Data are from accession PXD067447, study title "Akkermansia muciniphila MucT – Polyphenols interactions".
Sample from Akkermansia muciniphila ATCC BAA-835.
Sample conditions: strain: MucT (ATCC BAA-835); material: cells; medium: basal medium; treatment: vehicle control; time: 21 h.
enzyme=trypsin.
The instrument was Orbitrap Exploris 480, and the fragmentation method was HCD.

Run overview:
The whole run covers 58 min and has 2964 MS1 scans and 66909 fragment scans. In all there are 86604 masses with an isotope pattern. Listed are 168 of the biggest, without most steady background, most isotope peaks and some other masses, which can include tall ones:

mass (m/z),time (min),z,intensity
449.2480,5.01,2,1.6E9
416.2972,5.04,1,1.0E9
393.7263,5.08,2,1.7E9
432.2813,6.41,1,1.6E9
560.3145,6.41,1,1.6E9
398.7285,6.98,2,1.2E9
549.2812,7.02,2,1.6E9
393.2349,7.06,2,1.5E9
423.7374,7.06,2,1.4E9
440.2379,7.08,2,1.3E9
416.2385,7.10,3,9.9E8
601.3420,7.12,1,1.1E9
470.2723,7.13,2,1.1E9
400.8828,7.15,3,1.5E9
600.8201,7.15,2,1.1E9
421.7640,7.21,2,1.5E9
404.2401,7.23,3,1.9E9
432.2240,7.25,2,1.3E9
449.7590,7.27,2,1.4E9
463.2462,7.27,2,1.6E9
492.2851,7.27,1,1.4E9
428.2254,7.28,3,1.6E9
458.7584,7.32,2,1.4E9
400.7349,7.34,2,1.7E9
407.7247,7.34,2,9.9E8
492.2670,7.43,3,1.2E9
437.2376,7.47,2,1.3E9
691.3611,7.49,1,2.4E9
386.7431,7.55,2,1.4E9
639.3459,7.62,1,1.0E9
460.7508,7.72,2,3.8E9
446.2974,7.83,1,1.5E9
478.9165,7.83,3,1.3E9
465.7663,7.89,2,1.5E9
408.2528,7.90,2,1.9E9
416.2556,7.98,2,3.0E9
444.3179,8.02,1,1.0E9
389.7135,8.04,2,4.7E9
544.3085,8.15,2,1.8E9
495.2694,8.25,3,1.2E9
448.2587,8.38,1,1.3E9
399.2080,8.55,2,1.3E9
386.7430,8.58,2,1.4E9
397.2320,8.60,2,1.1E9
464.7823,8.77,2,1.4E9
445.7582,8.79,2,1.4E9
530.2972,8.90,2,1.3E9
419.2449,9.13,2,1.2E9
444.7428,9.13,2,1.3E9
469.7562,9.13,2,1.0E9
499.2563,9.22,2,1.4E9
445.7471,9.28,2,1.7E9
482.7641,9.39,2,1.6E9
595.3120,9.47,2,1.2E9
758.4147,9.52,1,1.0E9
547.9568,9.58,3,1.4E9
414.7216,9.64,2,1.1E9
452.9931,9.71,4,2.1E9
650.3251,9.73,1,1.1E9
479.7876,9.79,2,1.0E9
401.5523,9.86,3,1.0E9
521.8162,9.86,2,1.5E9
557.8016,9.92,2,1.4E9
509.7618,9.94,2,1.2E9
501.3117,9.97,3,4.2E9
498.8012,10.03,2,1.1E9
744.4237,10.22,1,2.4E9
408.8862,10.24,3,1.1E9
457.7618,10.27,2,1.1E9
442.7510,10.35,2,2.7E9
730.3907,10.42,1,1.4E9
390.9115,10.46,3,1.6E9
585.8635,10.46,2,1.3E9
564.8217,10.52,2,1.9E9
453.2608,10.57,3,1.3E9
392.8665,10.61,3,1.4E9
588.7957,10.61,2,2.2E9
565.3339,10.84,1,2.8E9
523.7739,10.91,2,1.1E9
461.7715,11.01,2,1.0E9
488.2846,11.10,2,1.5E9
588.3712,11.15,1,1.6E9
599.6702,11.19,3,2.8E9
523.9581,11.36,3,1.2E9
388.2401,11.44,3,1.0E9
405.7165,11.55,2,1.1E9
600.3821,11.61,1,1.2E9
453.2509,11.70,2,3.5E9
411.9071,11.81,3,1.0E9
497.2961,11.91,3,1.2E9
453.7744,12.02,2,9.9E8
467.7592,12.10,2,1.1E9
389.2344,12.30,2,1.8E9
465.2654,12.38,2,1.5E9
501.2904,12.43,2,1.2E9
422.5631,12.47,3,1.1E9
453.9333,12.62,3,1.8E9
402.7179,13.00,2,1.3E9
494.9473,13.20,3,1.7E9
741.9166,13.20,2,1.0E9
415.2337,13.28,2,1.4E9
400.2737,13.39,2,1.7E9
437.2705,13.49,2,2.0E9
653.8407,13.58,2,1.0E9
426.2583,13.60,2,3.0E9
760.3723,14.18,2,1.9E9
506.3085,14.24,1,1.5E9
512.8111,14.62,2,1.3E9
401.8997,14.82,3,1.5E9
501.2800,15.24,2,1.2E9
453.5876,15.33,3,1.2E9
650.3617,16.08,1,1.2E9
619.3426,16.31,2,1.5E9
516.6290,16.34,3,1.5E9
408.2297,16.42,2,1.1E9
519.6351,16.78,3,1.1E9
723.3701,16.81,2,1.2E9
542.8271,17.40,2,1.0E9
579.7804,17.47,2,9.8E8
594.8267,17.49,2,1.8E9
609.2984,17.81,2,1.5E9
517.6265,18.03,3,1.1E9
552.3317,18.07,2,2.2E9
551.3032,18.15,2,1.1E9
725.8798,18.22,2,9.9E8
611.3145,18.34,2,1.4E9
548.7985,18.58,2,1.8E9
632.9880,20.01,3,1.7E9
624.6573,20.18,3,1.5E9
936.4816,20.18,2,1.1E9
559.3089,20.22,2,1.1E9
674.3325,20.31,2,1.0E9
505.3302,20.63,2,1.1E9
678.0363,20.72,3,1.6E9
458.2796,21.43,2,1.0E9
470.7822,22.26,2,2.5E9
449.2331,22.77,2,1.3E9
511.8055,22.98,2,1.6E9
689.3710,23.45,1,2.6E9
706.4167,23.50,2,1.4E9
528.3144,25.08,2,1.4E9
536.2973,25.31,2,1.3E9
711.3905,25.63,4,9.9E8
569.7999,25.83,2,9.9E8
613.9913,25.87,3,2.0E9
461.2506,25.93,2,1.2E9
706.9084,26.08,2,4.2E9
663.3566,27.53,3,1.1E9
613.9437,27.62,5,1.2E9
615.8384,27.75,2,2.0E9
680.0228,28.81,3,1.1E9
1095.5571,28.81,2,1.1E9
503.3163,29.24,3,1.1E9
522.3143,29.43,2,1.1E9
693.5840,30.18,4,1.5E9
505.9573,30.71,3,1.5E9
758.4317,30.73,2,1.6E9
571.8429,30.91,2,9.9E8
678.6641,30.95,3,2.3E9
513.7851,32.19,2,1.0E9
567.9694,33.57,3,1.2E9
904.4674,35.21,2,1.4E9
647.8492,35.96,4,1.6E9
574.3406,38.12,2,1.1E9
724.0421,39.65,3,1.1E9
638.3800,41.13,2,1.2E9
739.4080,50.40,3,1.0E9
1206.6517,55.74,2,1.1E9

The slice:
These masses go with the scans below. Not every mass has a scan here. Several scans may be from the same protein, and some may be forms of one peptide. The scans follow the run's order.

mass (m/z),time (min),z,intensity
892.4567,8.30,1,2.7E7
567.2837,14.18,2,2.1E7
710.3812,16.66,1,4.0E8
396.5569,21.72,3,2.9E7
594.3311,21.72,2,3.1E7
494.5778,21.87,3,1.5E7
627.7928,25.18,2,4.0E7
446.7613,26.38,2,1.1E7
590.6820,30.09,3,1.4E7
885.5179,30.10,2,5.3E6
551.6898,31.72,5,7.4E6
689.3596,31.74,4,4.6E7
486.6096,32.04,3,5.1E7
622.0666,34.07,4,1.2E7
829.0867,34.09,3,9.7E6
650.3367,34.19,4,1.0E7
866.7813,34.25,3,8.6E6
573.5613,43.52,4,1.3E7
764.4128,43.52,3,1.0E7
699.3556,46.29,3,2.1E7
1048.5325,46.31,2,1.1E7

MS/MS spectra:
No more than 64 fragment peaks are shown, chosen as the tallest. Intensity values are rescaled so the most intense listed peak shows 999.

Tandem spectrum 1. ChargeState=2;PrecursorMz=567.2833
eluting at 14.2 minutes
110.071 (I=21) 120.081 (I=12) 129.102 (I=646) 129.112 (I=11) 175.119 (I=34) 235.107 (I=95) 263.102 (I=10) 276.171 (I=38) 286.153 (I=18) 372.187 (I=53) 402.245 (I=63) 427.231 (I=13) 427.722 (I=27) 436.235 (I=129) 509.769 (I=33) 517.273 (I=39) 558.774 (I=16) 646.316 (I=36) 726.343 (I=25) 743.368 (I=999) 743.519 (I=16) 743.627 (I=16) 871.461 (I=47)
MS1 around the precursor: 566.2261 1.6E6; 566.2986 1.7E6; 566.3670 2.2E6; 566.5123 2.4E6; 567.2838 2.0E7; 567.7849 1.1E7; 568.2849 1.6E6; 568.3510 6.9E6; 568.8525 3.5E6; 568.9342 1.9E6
Possible peptides:
  DFKPEDVQR - 0.99
Assignments:
* 743.368 = y6
* 436.235 = y7(2+)
* 235.107 = a2
* 402.245 = y3
* 372.187 = y6(2+)
* 871.461 = y7
* 517.273 = y4
* 276.171 = int FK
* 646.316 = y5
* 175.119 = y1
* 509.769 = y8(2+)
* 427.722 = y7-NH3(2+)
* 726.343 = y6-NH3
* 286.153 = y2-NH3
* 558.774 = precursor-NH3(2+)
* 427.231 = y7-H2O(2+)
* 120.081 = F immonium
* 129.112 = R immonium
* 263.102 = b2

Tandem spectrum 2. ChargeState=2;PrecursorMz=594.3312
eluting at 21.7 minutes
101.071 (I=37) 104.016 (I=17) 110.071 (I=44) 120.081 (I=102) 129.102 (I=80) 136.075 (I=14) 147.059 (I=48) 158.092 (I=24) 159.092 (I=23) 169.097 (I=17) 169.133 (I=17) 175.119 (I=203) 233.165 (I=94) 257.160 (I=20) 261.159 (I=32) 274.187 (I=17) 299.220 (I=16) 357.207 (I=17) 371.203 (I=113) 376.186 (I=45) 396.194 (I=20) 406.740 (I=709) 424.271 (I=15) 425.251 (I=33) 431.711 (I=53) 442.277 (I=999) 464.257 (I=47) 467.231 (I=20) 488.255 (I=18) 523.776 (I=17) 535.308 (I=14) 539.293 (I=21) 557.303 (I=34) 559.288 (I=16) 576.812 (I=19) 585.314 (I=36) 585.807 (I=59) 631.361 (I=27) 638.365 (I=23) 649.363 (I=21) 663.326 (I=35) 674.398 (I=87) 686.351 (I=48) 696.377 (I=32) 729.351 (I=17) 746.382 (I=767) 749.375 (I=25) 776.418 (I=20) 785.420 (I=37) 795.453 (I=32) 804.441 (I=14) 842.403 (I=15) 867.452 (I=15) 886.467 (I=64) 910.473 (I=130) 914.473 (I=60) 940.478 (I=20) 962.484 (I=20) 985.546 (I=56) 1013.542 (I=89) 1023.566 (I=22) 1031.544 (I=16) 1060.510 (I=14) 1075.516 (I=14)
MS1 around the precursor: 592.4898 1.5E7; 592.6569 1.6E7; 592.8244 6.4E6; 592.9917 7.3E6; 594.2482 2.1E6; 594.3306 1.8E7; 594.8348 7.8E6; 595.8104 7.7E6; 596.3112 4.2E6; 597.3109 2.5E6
Possible peptides:
  FLDVRDPAVR - 0.99
Assignments:
* 442.277 = y4
* 746.382 = b6
* 406.740 = y7(2+)
* 175.119 = y1
* 910.473 = y8-NH3
* 371.203 = int DVR
* 120.081 = F immonium
* 233.165 = a2
* 1013.542 = b9
* 914.473 = b8
* 985.546 = a9
* 464.257 = y8(2+)
* 376.186 = b3
* 557.303 = y5
* 425.251 = y4-NH3
* 261.159 = b2
* 696.377 = y6-NH3
* 795.453 = y7-NH3
* 631.361 = b5
* 158.092 = y1-NH3
* 1023.566 = y9-NH3
* 539.293 = y5-H2O
* 257.160 = y2-NH3
* 357.207 = y6(2+)
* 274.187 = y2
* 169.097 = int PA
* 729.351 = b6-NH3

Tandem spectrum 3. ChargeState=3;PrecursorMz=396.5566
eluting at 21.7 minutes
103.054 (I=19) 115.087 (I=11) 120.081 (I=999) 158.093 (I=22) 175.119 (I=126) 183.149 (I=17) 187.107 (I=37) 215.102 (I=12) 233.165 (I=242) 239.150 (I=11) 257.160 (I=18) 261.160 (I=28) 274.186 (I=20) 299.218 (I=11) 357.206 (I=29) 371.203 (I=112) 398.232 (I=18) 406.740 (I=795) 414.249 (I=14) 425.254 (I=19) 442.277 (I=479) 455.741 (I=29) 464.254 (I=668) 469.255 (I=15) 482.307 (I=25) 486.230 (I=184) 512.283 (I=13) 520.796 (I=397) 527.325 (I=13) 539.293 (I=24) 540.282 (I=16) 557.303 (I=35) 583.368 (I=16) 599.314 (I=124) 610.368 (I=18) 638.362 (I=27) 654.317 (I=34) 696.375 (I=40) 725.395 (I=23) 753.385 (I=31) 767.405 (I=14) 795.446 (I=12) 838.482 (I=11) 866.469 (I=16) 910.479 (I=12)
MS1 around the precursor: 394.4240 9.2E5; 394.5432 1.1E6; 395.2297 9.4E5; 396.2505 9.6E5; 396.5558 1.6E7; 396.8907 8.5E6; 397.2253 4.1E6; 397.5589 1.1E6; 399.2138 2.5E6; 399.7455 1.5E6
Same neutral mass as scan 2, in a different charge state and at about the same time. Recurring here: scan 2's b2, y1, y2, y4, y5, y6(2+), y7(2+) and y8(2+).
Possible peptides:
  FLDVRDPAVR - 0.99
Assignments:
* 120.081 = F immonium
* 406.740 = y7(2+)
* 464.254 = y8(2+)
* 442.277 = y4
* 520.796 = y9(2+)
* 233.165 = a2
* 486.230 = int DVRD
* 175.119 = y1
* 371.203 = int DVR
* 696.375 = y6-NH3
* 187.107 = int DV-CO
* 557.303 = y5
* 455.741 = y8-NH3(2+)
* 357.206 = y6(2+)
* 261.160 = b2
* 539.293 = y5-H2O
* 158.093 = y1-NH3
* 274.186 = y2
* 425.254 = y4-NH3
* 257.160 = y2-NH3
* 540.282 = y5-NH3
* 512.283 = y9-NH3(2+)
* 910.479 = y8-NH3
* 795.446 = y7-NH3
* 215.102 = int DV

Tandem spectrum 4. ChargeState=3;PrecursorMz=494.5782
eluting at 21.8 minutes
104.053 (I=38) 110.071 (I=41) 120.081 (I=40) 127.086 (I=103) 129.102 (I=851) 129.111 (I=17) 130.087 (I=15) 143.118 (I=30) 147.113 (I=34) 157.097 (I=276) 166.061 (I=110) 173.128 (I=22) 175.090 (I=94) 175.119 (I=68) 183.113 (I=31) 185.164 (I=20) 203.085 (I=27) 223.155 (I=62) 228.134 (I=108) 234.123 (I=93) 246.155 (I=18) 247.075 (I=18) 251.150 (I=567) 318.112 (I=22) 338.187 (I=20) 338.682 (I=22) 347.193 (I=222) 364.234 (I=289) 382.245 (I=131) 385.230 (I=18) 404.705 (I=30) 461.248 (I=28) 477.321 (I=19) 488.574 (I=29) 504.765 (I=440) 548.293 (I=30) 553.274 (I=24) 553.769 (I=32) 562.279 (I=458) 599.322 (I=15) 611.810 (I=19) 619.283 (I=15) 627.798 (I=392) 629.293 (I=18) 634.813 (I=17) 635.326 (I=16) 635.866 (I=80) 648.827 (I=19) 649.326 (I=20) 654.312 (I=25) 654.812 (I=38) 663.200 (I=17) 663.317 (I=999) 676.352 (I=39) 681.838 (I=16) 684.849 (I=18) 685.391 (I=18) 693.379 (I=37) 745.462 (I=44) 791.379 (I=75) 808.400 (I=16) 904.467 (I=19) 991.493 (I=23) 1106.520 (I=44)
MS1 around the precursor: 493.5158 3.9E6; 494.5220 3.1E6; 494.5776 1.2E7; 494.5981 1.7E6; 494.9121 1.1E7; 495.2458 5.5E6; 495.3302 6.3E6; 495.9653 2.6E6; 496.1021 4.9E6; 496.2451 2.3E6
Possible peptides:
  GVAMDSLDQYRAR - 0.99
Assignments:
* 663.317 = y11(2+)
* 129.102 = a2
* 562.279 = y9(2+)
* 504.765 = y8(2+)
* 627.798 = y10(2+)
* 157.097 = b2
* 347.193 = y5(2+)
* 228.134 = b3
* 175.090 = int AM-CO
* 791.379 = y6-NH3
* 175.119 = y1
* 1106.520 = y9-NH3
* 676.352 = y5-NH3
* 654.812 = b12(2+) 13C
* 104.053 = M immonium
* 693.379 = y5
* 553.769 = y9-NH3(2+)
* 404.705 = y6(2+)
* 548.293 = y4-NH3
* 488.574 = precursor-H2O(3+)
* 461.248 = y7(2+)
* 203.085 = int AM
* 654.312 = b12(2+)
* 553.274 = y9-H2O(2+)
* 991.493 = y8-NH3
* 318.112 = int AMD
* 338.682 = y5-NH3(2+)
* 904.467 = y7-NH3
* 246.155 = y2
* 247.075 = int MD
* 385.230 = y3-NH3
* 808.400 = y6
* 619.283 = y10-NH3(2+)

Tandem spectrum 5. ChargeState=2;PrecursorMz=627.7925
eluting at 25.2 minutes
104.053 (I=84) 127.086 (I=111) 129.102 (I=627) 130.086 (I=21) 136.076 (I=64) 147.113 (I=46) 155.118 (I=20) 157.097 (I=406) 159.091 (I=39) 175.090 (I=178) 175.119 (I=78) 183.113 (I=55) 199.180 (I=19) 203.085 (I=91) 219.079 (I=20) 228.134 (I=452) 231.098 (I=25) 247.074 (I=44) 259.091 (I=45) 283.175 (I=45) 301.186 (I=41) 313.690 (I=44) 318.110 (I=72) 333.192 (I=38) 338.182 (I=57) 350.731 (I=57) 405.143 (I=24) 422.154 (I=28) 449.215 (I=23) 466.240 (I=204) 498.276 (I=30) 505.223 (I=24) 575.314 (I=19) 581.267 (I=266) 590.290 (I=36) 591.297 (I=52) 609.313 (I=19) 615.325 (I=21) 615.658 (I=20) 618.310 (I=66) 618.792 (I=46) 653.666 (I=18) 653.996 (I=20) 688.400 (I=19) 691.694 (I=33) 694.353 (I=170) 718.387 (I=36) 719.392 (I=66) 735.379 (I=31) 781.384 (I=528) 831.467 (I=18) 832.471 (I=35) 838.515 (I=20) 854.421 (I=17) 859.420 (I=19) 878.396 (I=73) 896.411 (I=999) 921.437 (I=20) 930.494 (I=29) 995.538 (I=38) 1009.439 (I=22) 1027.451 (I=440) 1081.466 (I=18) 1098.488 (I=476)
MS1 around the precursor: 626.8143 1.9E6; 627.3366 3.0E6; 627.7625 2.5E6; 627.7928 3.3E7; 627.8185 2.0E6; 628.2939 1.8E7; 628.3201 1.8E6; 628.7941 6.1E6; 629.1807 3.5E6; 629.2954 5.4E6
Relative to scan 4, this peptide measures about 227.14 Da lighter. Shared peaks include that scan's b2, b3 and y1. Shifted by that mass: that scan's y5 to 466.240 (y3 here), y6 to 581.267 (y4 here).
Possible peptides:
  GVAMDSLDQYR - 0.99
Assignments:
* 896.411 = y7
* 129.102 = a2
* 781.384 = y6
* 1098.488 = y9
* 228.134 = b3
* 1027.451 = y8
* 157.097 = b2
* 581.267 = y4
* 466.240 = y3
* 175.090 = int AM-CO
* 694.353 = y5
* 203.085 = int AM
* 104.053 = M immonium
* 175.119 = y1
* 878.396 = y7-H2O
* 318.110 = int AMD
* 136.076 = Y immonium
* 338.182 = y2
* 618.792 = precursor-H2O(2+)
* 247.074 = int MD
* 405.143 = int AMDS
* 505.223 = y8-H2O(2+)
* 449.215 = y3-NH3
* 1009.439 = y8-H2O
* 219.079 = int MD-CO
* 1081.466 = y9-NH3

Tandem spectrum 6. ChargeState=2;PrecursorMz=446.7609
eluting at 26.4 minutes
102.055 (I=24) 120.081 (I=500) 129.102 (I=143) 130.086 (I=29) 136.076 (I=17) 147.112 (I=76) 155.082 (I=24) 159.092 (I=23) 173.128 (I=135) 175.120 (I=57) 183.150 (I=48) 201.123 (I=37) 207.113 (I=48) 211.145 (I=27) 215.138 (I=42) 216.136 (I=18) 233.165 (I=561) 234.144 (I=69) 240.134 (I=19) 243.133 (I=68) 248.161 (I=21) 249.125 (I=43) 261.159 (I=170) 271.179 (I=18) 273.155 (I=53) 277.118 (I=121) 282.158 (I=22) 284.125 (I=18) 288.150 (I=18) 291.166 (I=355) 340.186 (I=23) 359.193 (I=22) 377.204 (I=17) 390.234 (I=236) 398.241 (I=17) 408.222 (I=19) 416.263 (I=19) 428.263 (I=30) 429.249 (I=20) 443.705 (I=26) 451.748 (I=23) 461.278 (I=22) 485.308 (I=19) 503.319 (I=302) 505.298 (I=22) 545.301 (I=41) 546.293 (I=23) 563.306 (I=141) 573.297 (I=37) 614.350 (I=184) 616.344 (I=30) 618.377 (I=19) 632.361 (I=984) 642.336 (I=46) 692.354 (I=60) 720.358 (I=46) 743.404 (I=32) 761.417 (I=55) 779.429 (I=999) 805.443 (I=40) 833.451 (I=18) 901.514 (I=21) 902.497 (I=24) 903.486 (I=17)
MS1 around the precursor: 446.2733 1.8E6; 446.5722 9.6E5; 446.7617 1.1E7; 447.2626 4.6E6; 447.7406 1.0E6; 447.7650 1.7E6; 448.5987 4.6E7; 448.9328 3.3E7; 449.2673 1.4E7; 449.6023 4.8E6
Possible peptides:
  IFELVGSK - 0.99
Assignments:
* 779.429 = y7
* 632.361 = y6
* 233.165 = a2
* 120.081 = F immonium
* 291.166 = y3
* 503.319 = y5
* 390.234 = y4
* 614.350 = y6-H2O
* 261.159 = b2
* 129.102 = y1-H2O
* 277.118 = int FE
* 147.112 = y1
* 234.144 = y2
* 243.133 = int EL
* 761.417 = y7-H2O
* 273.155 = y3-H2O
* 249.125 = int FE-CO
* 215.138 = int EL-CO
* 130.086 = y1-NH3
* 102.055 = E immonium
* 485.308 = y5-H2O
* 216.136 = y2-H2O

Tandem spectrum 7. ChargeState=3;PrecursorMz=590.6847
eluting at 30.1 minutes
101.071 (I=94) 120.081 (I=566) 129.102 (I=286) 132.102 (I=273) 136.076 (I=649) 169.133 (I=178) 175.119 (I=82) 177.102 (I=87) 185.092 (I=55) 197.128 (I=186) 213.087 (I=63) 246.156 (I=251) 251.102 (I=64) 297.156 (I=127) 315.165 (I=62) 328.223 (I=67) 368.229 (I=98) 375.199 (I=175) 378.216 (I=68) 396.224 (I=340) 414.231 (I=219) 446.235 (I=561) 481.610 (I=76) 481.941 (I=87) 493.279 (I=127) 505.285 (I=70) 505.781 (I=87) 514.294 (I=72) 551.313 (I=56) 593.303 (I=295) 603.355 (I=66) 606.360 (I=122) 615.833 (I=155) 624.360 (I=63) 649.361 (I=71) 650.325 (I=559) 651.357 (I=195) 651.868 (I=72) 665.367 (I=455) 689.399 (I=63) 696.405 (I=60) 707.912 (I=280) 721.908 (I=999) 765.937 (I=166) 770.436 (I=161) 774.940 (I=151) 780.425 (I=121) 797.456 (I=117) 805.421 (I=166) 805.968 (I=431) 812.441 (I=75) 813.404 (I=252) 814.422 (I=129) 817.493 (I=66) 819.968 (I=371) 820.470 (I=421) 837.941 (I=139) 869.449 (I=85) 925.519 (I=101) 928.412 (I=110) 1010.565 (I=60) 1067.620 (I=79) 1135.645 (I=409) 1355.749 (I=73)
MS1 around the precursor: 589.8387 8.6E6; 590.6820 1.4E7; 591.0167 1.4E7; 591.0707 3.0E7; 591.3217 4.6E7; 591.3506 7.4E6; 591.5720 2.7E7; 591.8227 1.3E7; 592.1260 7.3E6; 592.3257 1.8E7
Possible peptides:
  LAKVRFDRDEVIPVI - 0.90
Assignments:
* 721.908 = b12(2+)
* 120.081 = F immonium
* 665.367 = b11(2+)
* 820.470 = b14(2+) 13C
* 819.968 = b14(2+)
* 132.102 = y1
* 770.436 = b13(2+)
* 615.833 = b10(2+)
* 328.223 = y3
* 551.313 = b9(2+)
Probable second peptide in the scan: EGKVPLQTLRTPIDYGFAEAR [z=4] - y1 175.119, y2 246.156, b3 315.165, y3 375.199, b4 414.231, y4 446.235, y5 593.303, y6 650.325, y8 928.412

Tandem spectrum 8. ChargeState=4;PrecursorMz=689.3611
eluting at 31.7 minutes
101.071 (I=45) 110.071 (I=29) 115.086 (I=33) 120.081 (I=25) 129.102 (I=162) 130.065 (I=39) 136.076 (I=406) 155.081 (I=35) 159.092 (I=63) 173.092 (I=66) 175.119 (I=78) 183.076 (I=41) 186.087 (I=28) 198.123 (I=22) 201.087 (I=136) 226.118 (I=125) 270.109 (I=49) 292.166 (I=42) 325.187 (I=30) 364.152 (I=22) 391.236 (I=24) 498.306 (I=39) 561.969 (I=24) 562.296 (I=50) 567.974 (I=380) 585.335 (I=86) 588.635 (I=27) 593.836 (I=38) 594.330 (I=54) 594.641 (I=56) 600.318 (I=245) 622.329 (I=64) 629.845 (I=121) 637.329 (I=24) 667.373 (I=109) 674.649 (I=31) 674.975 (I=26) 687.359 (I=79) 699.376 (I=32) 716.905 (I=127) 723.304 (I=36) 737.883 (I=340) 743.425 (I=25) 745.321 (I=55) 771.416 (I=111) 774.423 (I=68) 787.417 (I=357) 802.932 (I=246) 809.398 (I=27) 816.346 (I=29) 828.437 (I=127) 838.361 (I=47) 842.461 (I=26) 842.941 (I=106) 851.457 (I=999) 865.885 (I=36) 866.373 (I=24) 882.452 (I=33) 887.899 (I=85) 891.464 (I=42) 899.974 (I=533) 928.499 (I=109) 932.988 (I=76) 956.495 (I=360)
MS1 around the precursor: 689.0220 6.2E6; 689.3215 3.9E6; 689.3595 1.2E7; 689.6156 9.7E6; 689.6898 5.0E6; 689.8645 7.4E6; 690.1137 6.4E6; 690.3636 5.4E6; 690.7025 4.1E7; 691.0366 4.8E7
Possible peptides:
  LREVSWGQPQVTDASHLVVFCARR - 0.99
Assignments:
* 899.974 = y16(2+)
* 956.495 = b8
* 787.417 = y14(2+)
* 737.883 = y13(2+)
* 600.318 = y16(3+)
* 828.437 = b7
* 226.118 = int QP
* 629.845 = y11(2+)
* 771.416 = b6
* 928.499 = a8
* 842.941 = y15-NH3(2+)
* 585.335 = b5
* 687.359 = y12(2+)
* 175.119 = y1
* 159.092 = W immonium
* 594.330 = y10(2+)
* 101.071 = Q immonium
* 891.464 = y16-NH3(2+)
* 498.306 = b4
* 325.187 = int PQV
* 110.071 = H immonium
* 186.087 = int GQ
* 743.425 = a6
* 120.081 = F immonium
* 198.123 = int QP-CO

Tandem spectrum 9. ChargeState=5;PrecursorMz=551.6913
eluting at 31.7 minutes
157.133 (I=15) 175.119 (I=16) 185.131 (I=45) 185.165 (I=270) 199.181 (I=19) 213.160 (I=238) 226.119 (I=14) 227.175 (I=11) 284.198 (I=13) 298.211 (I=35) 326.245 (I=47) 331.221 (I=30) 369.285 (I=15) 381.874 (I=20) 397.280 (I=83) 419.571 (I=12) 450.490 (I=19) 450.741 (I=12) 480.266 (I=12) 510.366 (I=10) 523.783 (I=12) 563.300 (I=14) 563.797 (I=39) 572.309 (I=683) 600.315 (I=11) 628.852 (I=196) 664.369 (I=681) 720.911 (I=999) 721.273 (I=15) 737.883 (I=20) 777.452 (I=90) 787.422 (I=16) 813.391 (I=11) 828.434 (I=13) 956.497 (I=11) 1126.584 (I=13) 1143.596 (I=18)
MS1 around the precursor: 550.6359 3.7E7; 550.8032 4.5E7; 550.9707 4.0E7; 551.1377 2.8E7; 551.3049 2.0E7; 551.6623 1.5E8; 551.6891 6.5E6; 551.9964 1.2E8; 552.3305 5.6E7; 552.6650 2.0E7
Same neutral mass as scan 8, at another charge and at about the same time. The peaks in common include scan 8's b7, b8, y1, y13(2+), y14(2+) and y16(3+).
Possible peptides:
  LREVSWGQPQVTDASHLVVFCARR - 0.90
Assignments:
* 331.221 = y2
* 737.883 = y13(2+)
* 175.119 = y1
* 787.422 = y14(2+)
* 828.434 = b7
* 956.497 = b8
* 600.315 = y16(3+)

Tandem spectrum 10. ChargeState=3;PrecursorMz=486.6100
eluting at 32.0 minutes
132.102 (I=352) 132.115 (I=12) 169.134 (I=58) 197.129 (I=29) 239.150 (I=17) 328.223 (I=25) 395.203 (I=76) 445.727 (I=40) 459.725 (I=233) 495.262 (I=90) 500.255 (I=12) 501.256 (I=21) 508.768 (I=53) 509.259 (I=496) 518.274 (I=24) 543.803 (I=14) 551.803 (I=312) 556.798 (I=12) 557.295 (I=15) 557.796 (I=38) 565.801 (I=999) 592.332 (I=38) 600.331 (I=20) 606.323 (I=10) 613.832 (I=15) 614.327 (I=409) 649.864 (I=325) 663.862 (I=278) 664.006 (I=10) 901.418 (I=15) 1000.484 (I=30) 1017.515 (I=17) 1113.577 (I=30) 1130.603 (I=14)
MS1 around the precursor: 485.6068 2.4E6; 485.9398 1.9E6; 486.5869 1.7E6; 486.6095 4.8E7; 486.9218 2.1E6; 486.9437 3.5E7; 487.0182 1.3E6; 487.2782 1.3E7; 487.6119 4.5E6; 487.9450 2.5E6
Relative to scan 7, the neutral mass is about 312.22 Da lighter. Shared peaks include that scan's y1 and y3. Shifted by that mass, divided by the ion's charge: that scan's b9(2+) to 395.203 (b6(2+) here), b10(2+) to 459.725 (b7(2+) here), b11(2+) to 509.259 (b8(2+) here), b12(2+) to 565.801 (b9(2+) here), b13(2+) to 614.327 (b10(2+) here).
Possible peptides:
  VRFDRDEVIPVI - 0.99
Assignments:
* 565.801 = b9(2+)
* 509.259 = b8(2+)
* 614.327 = b10(2+)
* 132.102 = y1
* 663.862 = b11(2+)
* 459.725 = b7(2+)
* 395.203 = b6(2+)
* 169.134 = int PV-CO
* 1113.577 = b9-NH3
* 1000.484 = b8-NH3
* 197.129 = int PV
* 328.223 = y3
* 518.274 = b4
* 239.150 = b2-NH3
* 1017.515 = b8
* 901.418 = b7-NH3
* 557.295 = b9-H2O(2+) 13C
* 1130.603 = b9
* 556.798 = b9-H2O(2+)

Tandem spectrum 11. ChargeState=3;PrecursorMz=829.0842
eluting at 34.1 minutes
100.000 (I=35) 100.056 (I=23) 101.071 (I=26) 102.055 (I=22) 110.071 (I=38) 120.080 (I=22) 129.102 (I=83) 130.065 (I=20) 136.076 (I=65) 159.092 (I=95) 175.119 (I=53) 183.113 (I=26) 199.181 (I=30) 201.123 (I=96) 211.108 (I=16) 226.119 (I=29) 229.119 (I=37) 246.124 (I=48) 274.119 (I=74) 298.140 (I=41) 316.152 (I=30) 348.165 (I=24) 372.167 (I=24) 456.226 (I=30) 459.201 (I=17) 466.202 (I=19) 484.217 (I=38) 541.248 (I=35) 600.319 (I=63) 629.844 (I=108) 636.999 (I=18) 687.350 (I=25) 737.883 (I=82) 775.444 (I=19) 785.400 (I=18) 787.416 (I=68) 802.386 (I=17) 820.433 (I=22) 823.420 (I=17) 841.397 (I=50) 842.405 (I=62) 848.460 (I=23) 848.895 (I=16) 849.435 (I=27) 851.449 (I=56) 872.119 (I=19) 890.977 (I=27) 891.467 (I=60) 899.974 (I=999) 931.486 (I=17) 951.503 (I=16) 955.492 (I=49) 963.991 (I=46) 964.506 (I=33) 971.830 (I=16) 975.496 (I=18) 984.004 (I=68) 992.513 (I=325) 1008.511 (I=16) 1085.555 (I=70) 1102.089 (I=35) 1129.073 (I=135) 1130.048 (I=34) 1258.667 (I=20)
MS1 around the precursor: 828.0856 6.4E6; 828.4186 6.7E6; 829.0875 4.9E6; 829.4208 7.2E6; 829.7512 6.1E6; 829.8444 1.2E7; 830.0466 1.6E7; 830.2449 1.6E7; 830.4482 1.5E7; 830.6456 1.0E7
Relative to scan 8, the neutral mass is about 269.18 Da lighter. Shared peaks include scan 8's y1, y11(2+), y12(2+), y13(2+), y14(2+) and y16(2+). Moved by the same mass: that scan's b4 to 229.119 (b2 here), b5 to 316.152 (b3 here).
Possible peptides:
  EVSWGQPQVTDASHLVVFCARR - 0.99
Assignments:
* 899.974 = y16(2+)
* 992.513 = y18(2+)
* 1129.073 = y20(2+)
* 629.844 = y11(2+)
* 201.123 = a2
* 159.092 = W immonium
* 737.883 = y13(2+)
* 274.119 = int SW
* 1085.555 = y19(2+)
* 984.004 = y18-NH3(2+)
* 787.416 = y14(2+)
* 891.467 = y16-NH3(2+)
* 851.449 = y15(2+)
* 175.119 = y1
* 955.492 = y17-NH3(2+)
* 246.124 = int SW-CO
* 963.991 = y17(2+)
* 298.140 = b3-H2O
* 110.071 = H immonium
* 484.217 = b4-H2O
* 229.119 = b2
* 316.152 = b3
* 226.119 = int QP
* 890.977 = y16-H2O(2+)
* 101.071 = Q immonium
* 687.350 = y12(2+)
* 372.167 = int WGQ
* 120.080 = F immonium
* 102.055 = a1
* 459.201 = int SWGQ
* 823.420 = precursor-NH3(3+)
* 211.108 = b2-H2O

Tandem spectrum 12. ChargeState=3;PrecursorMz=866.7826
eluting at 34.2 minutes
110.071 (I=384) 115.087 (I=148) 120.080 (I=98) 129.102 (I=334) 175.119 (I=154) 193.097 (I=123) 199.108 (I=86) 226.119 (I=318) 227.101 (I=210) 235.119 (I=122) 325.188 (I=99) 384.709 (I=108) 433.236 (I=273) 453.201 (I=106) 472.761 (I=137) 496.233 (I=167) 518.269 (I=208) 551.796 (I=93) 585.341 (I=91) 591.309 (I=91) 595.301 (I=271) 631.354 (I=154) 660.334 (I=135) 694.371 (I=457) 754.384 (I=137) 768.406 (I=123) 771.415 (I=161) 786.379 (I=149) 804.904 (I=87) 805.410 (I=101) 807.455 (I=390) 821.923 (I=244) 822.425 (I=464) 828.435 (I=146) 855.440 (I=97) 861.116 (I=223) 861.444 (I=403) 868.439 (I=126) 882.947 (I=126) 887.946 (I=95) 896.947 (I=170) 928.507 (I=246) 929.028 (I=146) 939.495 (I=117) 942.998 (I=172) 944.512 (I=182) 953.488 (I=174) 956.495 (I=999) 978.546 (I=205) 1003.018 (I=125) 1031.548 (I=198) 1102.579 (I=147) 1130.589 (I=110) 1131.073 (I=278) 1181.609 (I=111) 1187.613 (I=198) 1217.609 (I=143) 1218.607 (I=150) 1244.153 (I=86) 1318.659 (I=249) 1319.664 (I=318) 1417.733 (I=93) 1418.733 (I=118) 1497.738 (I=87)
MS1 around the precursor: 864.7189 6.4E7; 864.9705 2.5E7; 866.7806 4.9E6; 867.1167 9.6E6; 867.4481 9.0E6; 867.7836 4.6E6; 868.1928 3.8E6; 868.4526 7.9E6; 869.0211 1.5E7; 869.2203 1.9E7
Relative to scan 8, this peptide measures about 156.09 Da lighter. Shared peaks include that scan's b5, b6, b7, b8 and y1. Moved by the same mass, divided by the ion's charge: that scan's y11(2+) to 551.796 (y10(2+) here), y16(2+) to 821.923 (y15(2+) here).
Possible peptides:
  LREVSWGQPQVTDASHLVVFCAR - 0.99
Assignments:
* 956.495 = b8
* 822.425 = y15(2+) 13C
* 694.371 = y6
* 807.455 = y7
* 110.071 = H immonium
* 226.119 = int QP
* 1319.664 = y12 13C
* 595.301 = y5
* 1318.659 = y12
* 821.923 = y15(2+)
* 518.269 = b9-H2O(2+)
* 1031.548 = y9
* 944.512 = y8
* 496.233 = y4
* 771.415 = b6
* 175.119 = y1
* 1218.607 = y11 13C
* 1102.579 = y10
* 828.435 = b7
* 1217.609 = y11
* 472.761 = y8(2+)
* 754.384 = b6-NH3
* 1418.733 = y13 13C
* 1181.609 = b10
* 325.188 = int PQV
* 120.080 = F immonium
* 551.796 = y10(2+)
* 1417.733 = y13
* 585.341 = b5
* 591.309 = b10(2+)

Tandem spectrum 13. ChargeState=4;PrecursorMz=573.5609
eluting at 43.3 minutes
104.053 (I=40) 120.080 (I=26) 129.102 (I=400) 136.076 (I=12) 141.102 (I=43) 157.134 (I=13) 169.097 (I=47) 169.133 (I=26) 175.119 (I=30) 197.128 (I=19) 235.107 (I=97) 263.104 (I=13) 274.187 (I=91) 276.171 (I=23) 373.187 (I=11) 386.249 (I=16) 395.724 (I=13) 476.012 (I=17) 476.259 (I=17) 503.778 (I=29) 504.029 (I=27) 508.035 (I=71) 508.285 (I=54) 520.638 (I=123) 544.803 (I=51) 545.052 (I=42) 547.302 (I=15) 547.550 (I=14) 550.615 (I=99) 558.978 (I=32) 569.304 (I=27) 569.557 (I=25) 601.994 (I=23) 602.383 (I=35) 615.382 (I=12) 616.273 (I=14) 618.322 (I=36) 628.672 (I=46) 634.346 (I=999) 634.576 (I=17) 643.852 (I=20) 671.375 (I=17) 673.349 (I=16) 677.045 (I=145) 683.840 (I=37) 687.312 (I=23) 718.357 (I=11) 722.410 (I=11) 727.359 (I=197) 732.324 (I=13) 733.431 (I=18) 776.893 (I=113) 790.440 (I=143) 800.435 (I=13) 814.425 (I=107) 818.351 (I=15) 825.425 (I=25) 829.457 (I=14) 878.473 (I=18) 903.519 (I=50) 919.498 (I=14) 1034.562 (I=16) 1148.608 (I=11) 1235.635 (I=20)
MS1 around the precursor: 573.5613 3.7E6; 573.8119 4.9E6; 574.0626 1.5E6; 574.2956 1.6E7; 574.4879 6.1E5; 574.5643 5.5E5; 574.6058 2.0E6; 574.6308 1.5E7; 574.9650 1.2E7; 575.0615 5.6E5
Possible peptides:
  DFKPEDVQRYLERIVEVR - 0.99
Assignments:
* 634.346 = y15(3+)
* 677.045 = y16(3+)
* 520.638 = y12(3+)
* 235.107 = a2
* 274.187 = y2
* 508.035 = y16(4+)
* 508.285 = y16(4+) 13C
* 544.803 = y17(4+)
* 545.052 = y17(4+) 13C
* 558.978 = y13(3+)
* 175.119 = y1
* 569.304 = precursor-NH3(4+)
* 120.080 = F immonium
* 569.557 = precursor-NH3(4+) 13C
* 276.171 = int FK
* 601.994 = y14(3+)
* 476.259 = y15(4+) 13C
* 476.012 = y15(4+)
* 673.349 = b16(3+)
* 386.249 = y6(2+)
* 547.302 = int VQRY
* 829.457 = y13-NH3(2+)
* 732.324 = b6
* 263.104 = b2
* 615.382 = y5
* 136.076 = Y immonium
* 373.187 = b3-H2O
* 722.410 = y11-NH3(2+)
Probable second peptide in the scan: APVSMSNMLGMWLRK [z=3] - b2 169.097, b7 687.312, y6 790.440, b8 818.351, y7 903.519, y8 1034.562, y9 1148.608, y10 1235.635

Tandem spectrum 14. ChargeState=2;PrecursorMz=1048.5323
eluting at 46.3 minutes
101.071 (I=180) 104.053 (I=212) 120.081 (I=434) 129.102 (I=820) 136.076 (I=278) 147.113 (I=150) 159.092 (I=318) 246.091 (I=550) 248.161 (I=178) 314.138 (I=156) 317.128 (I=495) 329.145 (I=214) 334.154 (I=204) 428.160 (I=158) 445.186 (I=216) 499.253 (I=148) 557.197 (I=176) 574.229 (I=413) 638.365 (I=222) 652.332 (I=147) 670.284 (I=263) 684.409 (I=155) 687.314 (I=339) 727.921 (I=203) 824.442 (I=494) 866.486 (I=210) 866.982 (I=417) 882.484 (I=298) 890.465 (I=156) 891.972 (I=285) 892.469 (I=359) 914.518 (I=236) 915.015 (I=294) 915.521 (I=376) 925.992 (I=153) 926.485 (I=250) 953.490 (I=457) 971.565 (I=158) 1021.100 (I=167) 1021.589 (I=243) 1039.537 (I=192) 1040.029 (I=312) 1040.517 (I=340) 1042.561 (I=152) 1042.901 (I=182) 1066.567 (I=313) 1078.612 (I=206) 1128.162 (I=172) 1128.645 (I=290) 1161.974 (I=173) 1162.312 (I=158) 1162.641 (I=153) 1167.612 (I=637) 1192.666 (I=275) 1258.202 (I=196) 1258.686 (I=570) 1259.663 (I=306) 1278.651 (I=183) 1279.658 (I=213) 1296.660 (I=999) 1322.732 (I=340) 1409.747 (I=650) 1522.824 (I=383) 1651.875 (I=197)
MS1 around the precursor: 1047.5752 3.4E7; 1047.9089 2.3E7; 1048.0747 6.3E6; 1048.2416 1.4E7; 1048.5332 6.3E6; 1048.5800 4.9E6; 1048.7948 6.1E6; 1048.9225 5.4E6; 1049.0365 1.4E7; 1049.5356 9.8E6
Possible peptides:
  MNAQELIETLEWRYATK - 0.99
Assignments:
* 1296.660 = y10
* 129.102 = y1-H2O
* 1409.747 = y11
* 1167.612 = y9
* 246.091 = b2
* 317.128 = b3
* 824.442 = y6
* 953.490 = y7
* 574.229 = b5
* 1522.824 = y12
* 687.314 = b6
* 159.092 = W immonium
* 1066.567 = y8
* 1040.029 = precursor-NH3(2+)
* 136.076 = Y immonium
* 670.284 = b6-NH3
* 638.365 = y5
* 445.186 = b4
* 329.145 = int AQE
* 1279.658 = y10-H2O 13C
* 104.053 = M immonium
* 1651.875 = y13
* 1039.537 = precursor-H2O(2+)
* 1278.651 = y10-H2O
* 101.071 = Q immonium
* 248.161 = y2
* 557.197 = b5-NH3
* 428.160 = b4-NH3
* 890.465 = y14(2+)
* 925.992 = y15(2+)
* 147.113 = y1

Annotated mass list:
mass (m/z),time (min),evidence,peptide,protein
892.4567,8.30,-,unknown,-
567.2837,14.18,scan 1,DFKPEDVQR,Nitroreductase (B2UKY9)
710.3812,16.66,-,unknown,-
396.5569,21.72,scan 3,FLDVRDPAVR,Nitroreductase (B2UKY9)
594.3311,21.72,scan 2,FLDVRDPAVR,Nitroreductase (B2UKY9)
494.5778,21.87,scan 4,GVAMDSLDQYRAR,Nitroreductase (B2UKY9)
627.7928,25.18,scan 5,GVAMDSLDQYR,Nitroreductase (B2UKY9)
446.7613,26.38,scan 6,IFELVGSK,Nitroreductase (B2UKY9)
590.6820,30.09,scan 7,LAKVRFDRDEVIPVI,Nitroreductase (B2UKY9)
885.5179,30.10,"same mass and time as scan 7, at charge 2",LAKVRFDRDEVIPVI,Nitroreductase (B2UKY9)
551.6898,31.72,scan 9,LREVSWGQPQVTDASHLVVFCARR,Nitroreductase (B2UKY9)
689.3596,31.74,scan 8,LREVSWGQPQVTDASHLVVFCARR,Nitroreductase (B2UKY9)
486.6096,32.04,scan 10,VRFDRDEVIPVI,Nitroreductase (B2UKY9)
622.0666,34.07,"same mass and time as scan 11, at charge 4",EVSWGQPQVTDASHLVVFCARR,Nitroreductase (B2UKY9)
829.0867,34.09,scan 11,EVSWGQPQVTDASHLVVFCARR,Nitroreductase (B2UKY9)
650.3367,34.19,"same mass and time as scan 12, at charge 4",LREVSWGQPQVTDASHLVVFCAR,Nitroreductase (B2UKY9)
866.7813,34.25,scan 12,LREVSWGQPQVTDASHLVVFCAR,Nitroreductase (B2UKY9)
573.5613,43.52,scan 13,DFKPEDVQRYLERIVEVR,Nitroreductase (B2UKY9)
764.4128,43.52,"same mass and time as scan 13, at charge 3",DFKPEDVQRYLERIVEVR,Nitroreductase (B2UKY9)
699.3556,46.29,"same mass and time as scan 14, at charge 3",MNAQELIETLEWRYATK,Nitroreductase (B2UKY9)
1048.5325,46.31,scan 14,MNAQELIETLEWRYATK,Nitroreductase (B2UKY9)

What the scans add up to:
- Scans 1, 2, 3, 4, 5, 6, 7, 8, 9, 10, 11, 12, 13 and 14: 12 peptides of Nitroreductase (Amuc_1440, B2UKY9). These scans cover residues 3-19, 53-62, 65-127 and 201-215 of its 215 residues.